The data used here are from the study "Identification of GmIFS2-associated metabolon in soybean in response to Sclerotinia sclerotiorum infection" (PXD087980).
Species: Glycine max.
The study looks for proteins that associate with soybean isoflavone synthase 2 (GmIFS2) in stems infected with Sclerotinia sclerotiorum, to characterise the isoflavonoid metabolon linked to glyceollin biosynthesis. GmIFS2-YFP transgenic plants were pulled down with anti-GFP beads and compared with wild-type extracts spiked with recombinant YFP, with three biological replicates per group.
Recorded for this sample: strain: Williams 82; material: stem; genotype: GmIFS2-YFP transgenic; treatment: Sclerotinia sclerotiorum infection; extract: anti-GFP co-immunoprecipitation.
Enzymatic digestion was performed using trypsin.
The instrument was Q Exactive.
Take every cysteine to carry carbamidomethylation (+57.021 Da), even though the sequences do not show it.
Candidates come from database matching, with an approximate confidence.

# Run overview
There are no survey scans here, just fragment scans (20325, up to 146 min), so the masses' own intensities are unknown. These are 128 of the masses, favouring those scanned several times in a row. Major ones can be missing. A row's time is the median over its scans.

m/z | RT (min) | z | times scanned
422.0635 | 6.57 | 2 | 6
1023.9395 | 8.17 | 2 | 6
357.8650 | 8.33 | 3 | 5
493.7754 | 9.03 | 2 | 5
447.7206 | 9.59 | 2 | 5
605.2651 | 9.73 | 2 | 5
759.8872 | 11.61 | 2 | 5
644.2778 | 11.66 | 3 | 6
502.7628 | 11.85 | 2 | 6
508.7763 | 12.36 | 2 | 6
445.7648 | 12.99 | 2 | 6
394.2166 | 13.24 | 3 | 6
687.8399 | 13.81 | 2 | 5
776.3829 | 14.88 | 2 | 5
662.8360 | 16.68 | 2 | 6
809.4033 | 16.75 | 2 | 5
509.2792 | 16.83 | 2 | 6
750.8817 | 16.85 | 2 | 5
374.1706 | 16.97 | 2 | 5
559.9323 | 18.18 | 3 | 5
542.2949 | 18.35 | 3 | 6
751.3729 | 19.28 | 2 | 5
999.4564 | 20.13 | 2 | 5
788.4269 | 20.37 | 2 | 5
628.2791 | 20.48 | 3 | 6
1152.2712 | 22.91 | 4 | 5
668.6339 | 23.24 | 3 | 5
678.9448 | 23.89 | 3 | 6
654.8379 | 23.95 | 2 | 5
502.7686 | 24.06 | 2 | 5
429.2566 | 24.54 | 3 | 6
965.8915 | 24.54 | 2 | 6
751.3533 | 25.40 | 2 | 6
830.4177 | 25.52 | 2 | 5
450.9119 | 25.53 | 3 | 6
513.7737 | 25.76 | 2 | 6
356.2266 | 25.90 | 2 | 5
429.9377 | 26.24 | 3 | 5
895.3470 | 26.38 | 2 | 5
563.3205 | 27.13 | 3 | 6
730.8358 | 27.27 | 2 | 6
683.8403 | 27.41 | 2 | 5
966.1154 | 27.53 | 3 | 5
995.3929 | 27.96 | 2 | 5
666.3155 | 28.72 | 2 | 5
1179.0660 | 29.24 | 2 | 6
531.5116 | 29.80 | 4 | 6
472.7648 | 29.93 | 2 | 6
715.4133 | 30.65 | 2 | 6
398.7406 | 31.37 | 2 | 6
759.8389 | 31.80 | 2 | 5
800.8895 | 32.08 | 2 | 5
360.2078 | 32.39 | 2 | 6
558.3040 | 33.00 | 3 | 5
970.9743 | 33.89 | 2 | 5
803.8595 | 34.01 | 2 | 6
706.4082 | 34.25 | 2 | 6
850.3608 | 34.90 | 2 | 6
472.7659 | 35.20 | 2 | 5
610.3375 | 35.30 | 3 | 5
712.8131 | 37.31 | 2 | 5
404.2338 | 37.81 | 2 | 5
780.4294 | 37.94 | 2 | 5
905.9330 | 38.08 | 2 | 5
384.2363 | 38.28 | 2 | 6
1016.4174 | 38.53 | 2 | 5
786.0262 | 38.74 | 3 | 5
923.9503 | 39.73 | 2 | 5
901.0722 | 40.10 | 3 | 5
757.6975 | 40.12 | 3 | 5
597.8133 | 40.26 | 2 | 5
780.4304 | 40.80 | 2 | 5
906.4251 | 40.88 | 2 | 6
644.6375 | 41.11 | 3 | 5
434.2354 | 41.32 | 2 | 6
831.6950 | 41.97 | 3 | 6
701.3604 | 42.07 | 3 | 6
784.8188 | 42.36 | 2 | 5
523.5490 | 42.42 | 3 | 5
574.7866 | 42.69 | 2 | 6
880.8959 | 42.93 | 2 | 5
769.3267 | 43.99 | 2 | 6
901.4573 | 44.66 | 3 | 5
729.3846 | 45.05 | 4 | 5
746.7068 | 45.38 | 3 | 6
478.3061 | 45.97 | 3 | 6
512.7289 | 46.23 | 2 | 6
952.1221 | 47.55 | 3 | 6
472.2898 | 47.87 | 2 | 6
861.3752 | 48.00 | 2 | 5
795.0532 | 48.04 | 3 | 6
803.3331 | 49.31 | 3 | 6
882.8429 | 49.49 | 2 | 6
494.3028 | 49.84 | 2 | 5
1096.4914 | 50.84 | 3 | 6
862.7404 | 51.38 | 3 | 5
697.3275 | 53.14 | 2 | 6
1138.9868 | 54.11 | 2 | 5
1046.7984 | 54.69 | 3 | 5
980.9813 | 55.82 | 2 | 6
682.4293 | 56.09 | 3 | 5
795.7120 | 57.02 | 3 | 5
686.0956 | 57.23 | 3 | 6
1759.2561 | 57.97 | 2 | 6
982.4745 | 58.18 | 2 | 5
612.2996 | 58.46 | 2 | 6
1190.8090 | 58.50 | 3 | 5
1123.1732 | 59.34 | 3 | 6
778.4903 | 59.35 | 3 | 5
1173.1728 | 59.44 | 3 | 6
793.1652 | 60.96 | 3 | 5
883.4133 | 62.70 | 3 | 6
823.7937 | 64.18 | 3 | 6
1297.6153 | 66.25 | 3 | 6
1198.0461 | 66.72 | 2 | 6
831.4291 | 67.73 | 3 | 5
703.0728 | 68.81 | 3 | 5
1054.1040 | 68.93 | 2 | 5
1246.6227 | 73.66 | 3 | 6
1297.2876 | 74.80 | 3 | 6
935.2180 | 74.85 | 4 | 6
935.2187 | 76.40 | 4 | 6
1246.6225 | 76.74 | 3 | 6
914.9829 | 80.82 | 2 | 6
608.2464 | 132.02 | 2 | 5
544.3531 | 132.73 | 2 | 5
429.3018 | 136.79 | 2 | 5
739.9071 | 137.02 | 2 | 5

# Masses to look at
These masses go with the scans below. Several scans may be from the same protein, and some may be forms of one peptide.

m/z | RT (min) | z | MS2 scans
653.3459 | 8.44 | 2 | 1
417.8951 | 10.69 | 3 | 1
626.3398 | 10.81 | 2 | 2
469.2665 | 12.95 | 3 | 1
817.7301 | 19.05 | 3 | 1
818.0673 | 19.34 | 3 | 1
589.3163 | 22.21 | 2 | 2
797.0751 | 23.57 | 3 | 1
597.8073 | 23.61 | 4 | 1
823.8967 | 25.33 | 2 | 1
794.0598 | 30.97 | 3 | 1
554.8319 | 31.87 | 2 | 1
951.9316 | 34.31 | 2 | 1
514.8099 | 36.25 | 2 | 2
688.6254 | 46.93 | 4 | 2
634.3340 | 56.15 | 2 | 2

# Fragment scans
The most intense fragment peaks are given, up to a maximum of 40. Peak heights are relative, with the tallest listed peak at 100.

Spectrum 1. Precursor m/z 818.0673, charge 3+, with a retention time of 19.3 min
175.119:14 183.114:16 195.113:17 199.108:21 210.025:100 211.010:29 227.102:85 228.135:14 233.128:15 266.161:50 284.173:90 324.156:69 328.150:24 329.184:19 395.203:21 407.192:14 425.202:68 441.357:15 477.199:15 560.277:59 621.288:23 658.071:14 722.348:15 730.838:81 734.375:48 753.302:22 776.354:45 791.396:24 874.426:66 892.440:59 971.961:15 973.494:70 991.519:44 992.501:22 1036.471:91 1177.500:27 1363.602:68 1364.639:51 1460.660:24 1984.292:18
Peak annotations: 284.173 y2 +HK | 560.277 y4 +FE | 776.354 y6 +SE | 1036.471 y8 +PY | 1363.602 y11 +PET | 1460.660 y12 +P | 730.838 y12 2+ | 329.184 b3 +KAE | 621.288 b5 +EY | 734.375 b6 +L | 791.396 b7 +G | 892.440 b8 +T | 991.519 b9 +V | 266.161 y2-H2O | 395.203 y3-H2O | 183.114 b2-NH3 | 874.426 b8-H2O | 973.494 b9-H2O | 195.113 internal-PP | 199.108 internal-TP | 227.102 internal-PE | 324.156 internal-PPE | 328.150 internal-PET | 425.202 internal-PPET | 477.199 internal-PYSE
What it could be:
  KAEEYLGTVPPETPYSEFEHK as its M+1 isotope, probability 99%
Source protein: Sucrose synthase (SS, P13708)

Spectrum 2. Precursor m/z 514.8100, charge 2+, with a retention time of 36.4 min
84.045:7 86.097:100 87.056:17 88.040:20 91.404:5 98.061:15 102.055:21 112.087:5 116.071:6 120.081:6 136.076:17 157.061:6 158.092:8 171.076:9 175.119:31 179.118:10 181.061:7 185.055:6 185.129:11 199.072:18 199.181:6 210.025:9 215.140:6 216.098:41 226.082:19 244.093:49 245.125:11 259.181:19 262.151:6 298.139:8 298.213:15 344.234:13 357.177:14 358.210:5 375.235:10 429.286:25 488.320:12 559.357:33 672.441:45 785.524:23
Peak annotations: 175.119 y1 +R | 262.151 y2 +S | 375.235 y3 +L | 488.320 y4 +L | 559.357 y5 +A | 672.441 y6 +L | 785.524 y7 +I | 244.093 b2 +NE | 357.177 b3 +I | 158.092 y1-NH3 | 245.125 y2-NH3 | 358.210 y3-NH3 | 226.082 b2-H2O | 87.056 a1 | 216.098 a2 | 185.129 internal-LA | 298.213 internal-ILA | 84.045 immonium E-H2O | 86.097 immonium L/I | 102.055 immonium E | 112.087 immonium R-NH3
What it could be:
  NEILALLSR, probability 99%
Source protein: Sucrose synthase (SS, P13708)

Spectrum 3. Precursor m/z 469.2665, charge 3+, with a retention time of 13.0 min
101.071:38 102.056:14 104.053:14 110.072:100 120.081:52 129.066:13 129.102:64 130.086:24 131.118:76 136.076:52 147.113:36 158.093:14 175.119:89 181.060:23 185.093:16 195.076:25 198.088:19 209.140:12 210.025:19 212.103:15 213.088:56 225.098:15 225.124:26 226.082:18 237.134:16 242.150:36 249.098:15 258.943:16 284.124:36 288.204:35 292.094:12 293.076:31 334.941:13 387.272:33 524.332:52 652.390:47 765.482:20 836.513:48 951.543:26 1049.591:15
Peak annotations: 175.119 y1 +R | 288.204 y2 +L | 387.272 y3 +V | 524.332 y4 +H | 652.390 y5 +Q | 765.482 y6 +L | 836.513 y7 +A | 951.543 y8 +D | 242.150 b2 +IQ | 158.093 y1-NH3 | 225.124 b2-NH3 | 185.093 internal-PD-CO | 209.140 internal-HV-CO | 212.103 internal-NP | 213.088 internal-PD | 237.134 internal-HV | 284.124 internal-PDA | 101.071 immonium Q | 110.072 immonium H
What it could be:
  IQNPDALQHVLR as its M+2 isotope, probability 99%
Source protein: Sucrose synthase (SS, P13708)

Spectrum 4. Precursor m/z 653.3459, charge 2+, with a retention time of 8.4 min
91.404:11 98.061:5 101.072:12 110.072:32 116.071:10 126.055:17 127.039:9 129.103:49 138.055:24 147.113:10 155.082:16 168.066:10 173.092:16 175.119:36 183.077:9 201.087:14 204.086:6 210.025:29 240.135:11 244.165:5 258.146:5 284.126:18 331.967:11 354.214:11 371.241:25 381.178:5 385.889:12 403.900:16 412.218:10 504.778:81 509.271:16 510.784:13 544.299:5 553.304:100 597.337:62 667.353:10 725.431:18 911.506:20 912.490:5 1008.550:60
Peak annotations: 175.119 y1 +R | 371.241 y3 +PV | 597.337 y5 +PE | 725.431 y6 +K | 1008.550 y9 +PGE | 504.778 y9 2+ | 553.304 y10 2+ +P | 201.087 b2 +EA | 354.214 y3-NH3 | 544.299 y10-H2O 2+ | 183.077 b2-H2O | 173.092 a2 | 155.082 internal-PG | 240.135 internal-EK-H2O | 258.146 internal-EK | 284.126 internal-PGE | 381.178 internal-PPGE | 412.218 internal-PGEK | 509.271 internal-PPGEK
What it could be:
  EAPPGEKPEPVR, probability 99%
Source protein: 40S ribosomal protein S15 (LOC100499657, I1KQ68)

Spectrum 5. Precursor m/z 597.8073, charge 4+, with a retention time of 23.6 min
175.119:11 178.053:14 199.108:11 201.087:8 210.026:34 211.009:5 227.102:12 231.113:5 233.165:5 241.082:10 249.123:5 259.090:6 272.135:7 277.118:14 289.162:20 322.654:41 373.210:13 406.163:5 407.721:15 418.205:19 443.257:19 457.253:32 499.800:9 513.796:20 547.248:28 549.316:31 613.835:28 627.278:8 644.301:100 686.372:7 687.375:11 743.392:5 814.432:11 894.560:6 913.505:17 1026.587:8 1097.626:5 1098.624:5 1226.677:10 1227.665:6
Peak annotations: 175.119 y1 +R | 289.162 y2 +N | 418.205 y3 +E | 547.248 y4 +E | 644.301 y5 +P | 322.654 y5 2+ | 549.316 b5 | 686.372 b6 +H | 814.432 b7 +Q | 407.721 b7 2+ | 913.505 b8 +V | 457.253 b8 2+ | 1026.587 b9 +I | 513.796 b9 2+ | 1097.626 b10 +A | 1226.677 b11 +E | 613.835 b11 2+ | 687.375 b12 2+ +F | 272.135 y2-NH3 | 627.278 y5-NH3 | 199.108 internal-PE-CO | 201.087 internal-AE | 227.102 internal-PE | 249.123 internal-EF-CO | 277.118 internal-EF | 406.163 internal-EFE | 1098.624 b10 isotope
What it could be:
  GILQHHQVIAEFEEIPEENR, probability 99%
Source protein: Sucrose synthase (SS, P13708)

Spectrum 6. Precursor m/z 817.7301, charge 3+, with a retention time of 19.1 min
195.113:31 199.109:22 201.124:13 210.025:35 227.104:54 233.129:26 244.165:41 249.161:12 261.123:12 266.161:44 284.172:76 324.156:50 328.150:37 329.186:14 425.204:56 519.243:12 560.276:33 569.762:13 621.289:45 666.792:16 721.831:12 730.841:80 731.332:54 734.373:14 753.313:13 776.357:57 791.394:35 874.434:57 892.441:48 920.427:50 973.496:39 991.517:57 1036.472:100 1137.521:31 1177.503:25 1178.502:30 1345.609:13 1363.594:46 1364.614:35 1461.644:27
Peak annotations: 284.172 y2 +HK | 560.276 y4 +FE | 776.357 y6 +SE | 1036.472 y8 +PY | 1137.521 y9 +T | 730.841 y12 2+ +PPE | 329.186 b3 +KAE | 621.289 b5 +EY | 734.373 b6 +L | 791.394 b7 +G | 892.441 b8 +T | 991.517 b9 +V | 266.161 y2-H2O | 1345.609 y11-H2O | 721.831 y12-H2O 2+ | 874.434 b8-H2O | 973.496 b9-H2O | 195.113 internal-PP | 199.109 internal-TP | 201.124 internal-TV | 227.104 internal-PE | 233.129 internal-PY-CO | 261.123 internal-PY | 324.156 internal-PPE | 328.150 internal-PET | 425.204 internal-PPET | 753.313 internal-PYSEFE
What it could be:
  KAEEYLGTVPPETPYSEFEHK, probability 99%
Source protein: Sucrose synthase (SS, P13708)

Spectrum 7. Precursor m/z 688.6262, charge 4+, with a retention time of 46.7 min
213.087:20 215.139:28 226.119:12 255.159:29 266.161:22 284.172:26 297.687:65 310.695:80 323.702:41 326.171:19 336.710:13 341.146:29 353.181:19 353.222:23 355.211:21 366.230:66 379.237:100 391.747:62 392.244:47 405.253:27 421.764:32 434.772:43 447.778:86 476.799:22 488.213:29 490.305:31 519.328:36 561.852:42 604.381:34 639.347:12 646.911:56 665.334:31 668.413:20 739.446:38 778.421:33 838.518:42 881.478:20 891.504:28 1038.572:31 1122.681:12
Peak annotations: 284.172 y2 +HK | 355.211 y3 +A | 668.413 y6 +SLL | 739.446 y7 +A | 838.518 y8 +V | 881.478 b8 | 266.161 y2-H2O | 353.181 b3-H2O | 215.139 a2
What it could be:
  ELQGKPDLIVGNYSDGNIVASLLAHK, probability 90%
Source protein: Sucrose synthase (SS, P13708)

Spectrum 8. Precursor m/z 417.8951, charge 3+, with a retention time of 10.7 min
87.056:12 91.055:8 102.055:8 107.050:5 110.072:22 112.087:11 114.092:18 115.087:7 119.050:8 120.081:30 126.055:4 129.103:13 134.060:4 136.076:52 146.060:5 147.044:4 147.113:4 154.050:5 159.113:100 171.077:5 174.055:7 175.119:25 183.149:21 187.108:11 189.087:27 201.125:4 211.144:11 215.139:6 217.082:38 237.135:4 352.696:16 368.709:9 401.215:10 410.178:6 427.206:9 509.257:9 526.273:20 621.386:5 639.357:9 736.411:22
Peak annotations: 427.206 y3 +HRD | 526.273 y4 +V | 639.357 y5 +I | 736.411 y6 +P | 368.709 y6 2+ | 187.108 b2 +SV | 410.178 y3-NH3 | 159.113 a2 | 102.055 immonium E | 110.072 immonium H | 112.087 immonium R-NH3
What it could be:
  SVSELPIVHRD, probability 99%

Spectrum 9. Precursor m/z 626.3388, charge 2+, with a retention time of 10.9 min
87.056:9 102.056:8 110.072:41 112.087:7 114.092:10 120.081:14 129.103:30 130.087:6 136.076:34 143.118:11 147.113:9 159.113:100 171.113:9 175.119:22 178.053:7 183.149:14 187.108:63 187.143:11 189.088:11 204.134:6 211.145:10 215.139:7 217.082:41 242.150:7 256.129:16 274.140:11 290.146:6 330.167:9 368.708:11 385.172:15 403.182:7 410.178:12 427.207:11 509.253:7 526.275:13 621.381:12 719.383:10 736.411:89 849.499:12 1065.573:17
The same neutral mass as scan 8, in a different charge state and at about the same time. Recurring here: scan 8's b2, y3, y4, y6 and y6 2+.
Peak annotations: 290.146 y2 +RD | 427.207 y3 +H | 526.275 y4 +V | 736.411 y6 +PI | 368.708 y6 2+ | 849.499 y7 +L | 1065.573 y9 +SE | 187.108 b2 +SV | 274.140 b3 +S | 403.182 b4 +E | 410.178 y3-NH3 | 509.253 y4-NH3 | 719.383 y6-NH3 | 256.129 b3-H2O | 385.172 b4-H2O | 159.113 a2 | 183.149 internal-LP-CO | 189.088 internal-SE-CO | 211.145 internal-LP | 217.082 internal-SE | 330.167 internal-SEL | 102.056 immonium E | 110.072 immonium H | 112.087 immonium R-NH3
What it could be:
  SVSELPIVHRD, probability 99%

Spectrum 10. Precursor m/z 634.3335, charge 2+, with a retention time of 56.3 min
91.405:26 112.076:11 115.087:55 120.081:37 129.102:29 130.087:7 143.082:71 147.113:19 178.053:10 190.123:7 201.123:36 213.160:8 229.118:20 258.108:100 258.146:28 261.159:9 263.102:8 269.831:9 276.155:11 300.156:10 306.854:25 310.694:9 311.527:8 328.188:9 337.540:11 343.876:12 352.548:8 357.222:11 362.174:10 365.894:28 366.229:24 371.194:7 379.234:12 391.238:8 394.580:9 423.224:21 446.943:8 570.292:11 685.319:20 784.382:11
Peak annotations: 147.113 y1 +K | 276.155 y2 +E | 423.224 y3 +F | 570.292 y4 +F | 685.319 y5 +D | 784.382 y6 +V | 143.082 b2 +AA | 258.108 b3 +D | 371.194 b4 +L | 129.102 y1-H2O | 130.087 y1-NH3 | 258.146 y2-H2O | 115.087 a2 | 201.123 internal-DL-CO | 213.160 internal-LV | 229.118 internal-DL | 263.102 internal-DF | 300.156 internal-ADL | 328.188 internal-LVD | 362.174 internal-VDF | 120.081 immonium F
What it could be:
  AADLLVDFFEK, probability 99%
Source protein: Sucrose synthase (SS, P13708)

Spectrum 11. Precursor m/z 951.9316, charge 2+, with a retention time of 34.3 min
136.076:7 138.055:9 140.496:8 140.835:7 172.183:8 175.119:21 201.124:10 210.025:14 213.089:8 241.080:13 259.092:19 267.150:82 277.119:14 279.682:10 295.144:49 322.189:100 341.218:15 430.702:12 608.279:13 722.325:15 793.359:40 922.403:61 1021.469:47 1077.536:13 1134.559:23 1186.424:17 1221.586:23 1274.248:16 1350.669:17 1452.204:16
Peak annotations: 175.119 y1 +R | 322.189 y2 +F | 608.279 y5 +GND | 722.325 y6 +N | 793.359 y7 +A | 922.403 y8 +E | 1021.469 y9 +V | 1134.559 y10 +L | 1221.586 y11 +S | 295.144 b2 +FF | 267.150 a2 | 201.124 internal-SL | 241.080 internal-EE-H2O | 259.092 internal-EE | 277.119 internal-FE
What it could be:
  FFEEESLVEANGNDFR, probability 99%
Source protein: Trans-cinnamate 4-monooxygenase (CYP73A11, Q42797)

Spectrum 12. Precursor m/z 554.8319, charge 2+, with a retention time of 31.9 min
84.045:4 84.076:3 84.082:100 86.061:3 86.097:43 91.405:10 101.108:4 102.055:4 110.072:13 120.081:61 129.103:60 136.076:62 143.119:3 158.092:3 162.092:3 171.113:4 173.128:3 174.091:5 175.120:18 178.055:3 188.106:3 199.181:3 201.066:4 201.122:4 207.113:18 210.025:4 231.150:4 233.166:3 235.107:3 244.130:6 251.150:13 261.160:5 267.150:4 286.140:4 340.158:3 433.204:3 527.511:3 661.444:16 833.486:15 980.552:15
Peak annotations: 175.120 y1 +R | 661.444 y5 | 833.486 y7 +GD | 980.552 y8 +F | 158.092 y1-NH3 | 101.108 a1 | 286.140 internal-GDI | 84.082 immonium K-NH3 | 86.097 immonium L/I | 120.081 immonium F
What it could be:
  KFGDIFLLR, probability 98%
Source protein: Trans-cinnamate 4-monooxygenase (CYP73A11, Q42797)

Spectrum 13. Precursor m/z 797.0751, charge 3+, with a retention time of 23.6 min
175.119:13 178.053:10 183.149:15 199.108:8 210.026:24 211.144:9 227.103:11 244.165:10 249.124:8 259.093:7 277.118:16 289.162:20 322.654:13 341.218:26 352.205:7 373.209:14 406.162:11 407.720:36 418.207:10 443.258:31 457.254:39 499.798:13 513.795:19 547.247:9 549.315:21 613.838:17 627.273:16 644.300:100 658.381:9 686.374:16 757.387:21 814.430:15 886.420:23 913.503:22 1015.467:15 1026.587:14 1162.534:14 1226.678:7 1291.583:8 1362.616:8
Peak annotations: 175.119 y1 +R | 289.162 y2 +N | 418.207 y3 +E | 547.247 y4 +E | 644.300 y5 +P | 322.654 y5 2+ | 757.387 y6 +I | 886.420 y7 +E | 1015.467 y8 +E | 1162.534 y9 +F | 1291.583 y10 +E | 1362.616 y11 +A | 549.315 b5 | 686.374 b6 +H | 814.430 b7 +Q | 407.720 b7 2+ | 913.503 b8 +V | 457.254 b8 2+ | 1026.587 b9 +I | 513.795 b9 2+ | 1226.678 b11 +AE | 613.838 b11 2+ | 627.273 y5-NH3 | 658.381 a6 | 183.149 internal-IP-CO | 199.108 internal-PE-CO | 211.144 internal-IP | 227.103 internal-PE | 249.124 internal-EF-CO | 259.093 internal-EE | 277.118 internal-EF | 341.218 internal-QVI | 406.162 internal-EFE
What it could be:
  GILQHHQVIAEFEEIPEENR as its M+1 isotope, probability 99%
Source protein: Sucrose synthase (SS, P13708)

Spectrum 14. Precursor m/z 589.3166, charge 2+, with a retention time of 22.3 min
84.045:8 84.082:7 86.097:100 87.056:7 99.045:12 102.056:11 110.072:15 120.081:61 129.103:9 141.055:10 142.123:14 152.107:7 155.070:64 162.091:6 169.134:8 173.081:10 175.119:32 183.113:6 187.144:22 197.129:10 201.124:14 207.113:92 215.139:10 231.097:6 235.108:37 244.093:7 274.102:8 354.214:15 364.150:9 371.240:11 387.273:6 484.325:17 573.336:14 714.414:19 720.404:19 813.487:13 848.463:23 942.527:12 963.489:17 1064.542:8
Peak annotations: 175.119 y1 +R | 387.273 y3 +VL | 573.336 y5 +GE | 720.404 y6 +F | 848.463 y8 +GA | 963.489 y9 +D | 1064.542 y10 +T | 215.139 b2 +LT | 197.129 b2-H2O | 187.144 a2 | 244.093 internal-DGA | 274.102 internal-TDG | 84.045 immonium E-H2O | 86.097 immonium L/I | 102.056 immonium E | 120.081 immonium F
What it could be:
  LTDGAFGEVLR, probability 99%
Source protein: Sucrose synthase (SS, P13708)

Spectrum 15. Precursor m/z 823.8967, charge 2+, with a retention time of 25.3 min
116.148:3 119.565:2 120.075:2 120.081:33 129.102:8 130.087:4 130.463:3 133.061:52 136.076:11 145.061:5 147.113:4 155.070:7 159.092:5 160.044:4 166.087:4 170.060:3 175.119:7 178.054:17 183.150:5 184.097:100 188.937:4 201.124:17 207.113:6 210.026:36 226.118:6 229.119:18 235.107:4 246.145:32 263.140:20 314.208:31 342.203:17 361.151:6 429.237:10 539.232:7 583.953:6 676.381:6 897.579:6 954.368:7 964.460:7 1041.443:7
Peak annotations: no ion series assigned
What it could be: not identified

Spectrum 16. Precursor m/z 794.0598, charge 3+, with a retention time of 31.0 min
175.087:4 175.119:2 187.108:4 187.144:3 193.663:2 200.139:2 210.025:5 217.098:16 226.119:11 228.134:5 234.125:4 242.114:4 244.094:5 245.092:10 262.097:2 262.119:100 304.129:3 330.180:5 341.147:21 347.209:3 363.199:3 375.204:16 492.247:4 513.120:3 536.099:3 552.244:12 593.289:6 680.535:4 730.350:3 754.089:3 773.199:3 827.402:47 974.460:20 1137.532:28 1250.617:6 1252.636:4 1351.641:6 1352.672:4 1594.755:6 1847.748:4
Peak annotations: 175.119 y1 +R | 363.199 y3 +TS | 593.289 y5 +TE | 730.350 y6 +H | 827.402 y7 +P | 1137.532 y9 +YF | 1250.617 y10 +I | 1594.755 y13 +DQT | 262.119 b2 +FN | 375.204 b3 +I | 245.092 b2-NH3 | 234.125 a2 | 347.209 a3 | 187.108 internal-VS | 200.139 internal-NI-CO | 226.119 internal-PGA | 228.134 internal-NI | 242.114 internal-SPG | 244.094 internal-DQ | 341.147 internal-PGAD
What it could be:
  FNIVSPGADQTIYFPHTETSR, probability 99%
Source protein: Sucrose synthase (SS, P13708)

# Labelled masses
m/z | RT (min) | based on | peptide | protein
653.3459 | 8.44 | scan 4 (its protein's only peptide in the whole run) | EAPPGEKPEPVR | 40S ribosomal protein S15 (I1KQ68) (rests on one peptide)
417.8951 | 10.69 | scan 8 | SVSELPIVHRD | -
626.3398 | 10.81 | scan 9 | SVSELPIVHRD | -
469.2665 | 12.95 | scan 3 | IQNPDALQHVLR as its M+2 isotope | SS
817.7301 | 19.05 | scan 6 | KAEEYLGTVPPETPYSEFEHK | SS
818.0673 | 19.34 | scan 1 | KAEEYLGTVPPETPYSEFEHK as its M+1 isotope | SS
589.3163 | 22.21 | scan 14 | LTDGAFGEVLR | SS
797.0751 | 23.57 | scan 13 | GILQHHQVIAEFEEIPEENR as its M+1 isotope | SS
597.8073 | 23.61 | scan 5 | GILQHHQVIAEFEEIPEENR | SS
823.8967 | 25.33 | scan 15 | not assigned | -
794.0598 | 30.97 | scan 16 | FNIVSPGADQTIYFPHTETSR | SS
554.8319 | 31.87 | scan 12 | KFGDIFLLR | CYP73A11
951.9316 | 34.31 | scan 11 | FFEEESLVEANGNDFR | CYP73A11
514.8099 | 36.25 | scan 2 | NEILALLSR | SS
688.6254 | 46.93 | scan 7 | ELQGKPDLIVGNYSDGNIVASLLAHK | SS
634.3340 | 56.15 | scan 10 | AADLLVDFFEK | SS

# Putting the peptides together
- Scans 1, 2, 3, 5, 6, 7, 10, 13, 14 and 16: 8 peptides of Sucrose synthase (SS, P13708). These scans cover residues 25-33, 40-59, 62-72, 198-230, 401-426, 519-539 and 718-728 of its 805 residues.
- Scans 11 and 12: 2 peptides of Trans-cinnamate 4-monooxygenase (CYP73A11, Q42797). These scans cover residues 64-72 and 422-437 of its 506 residues.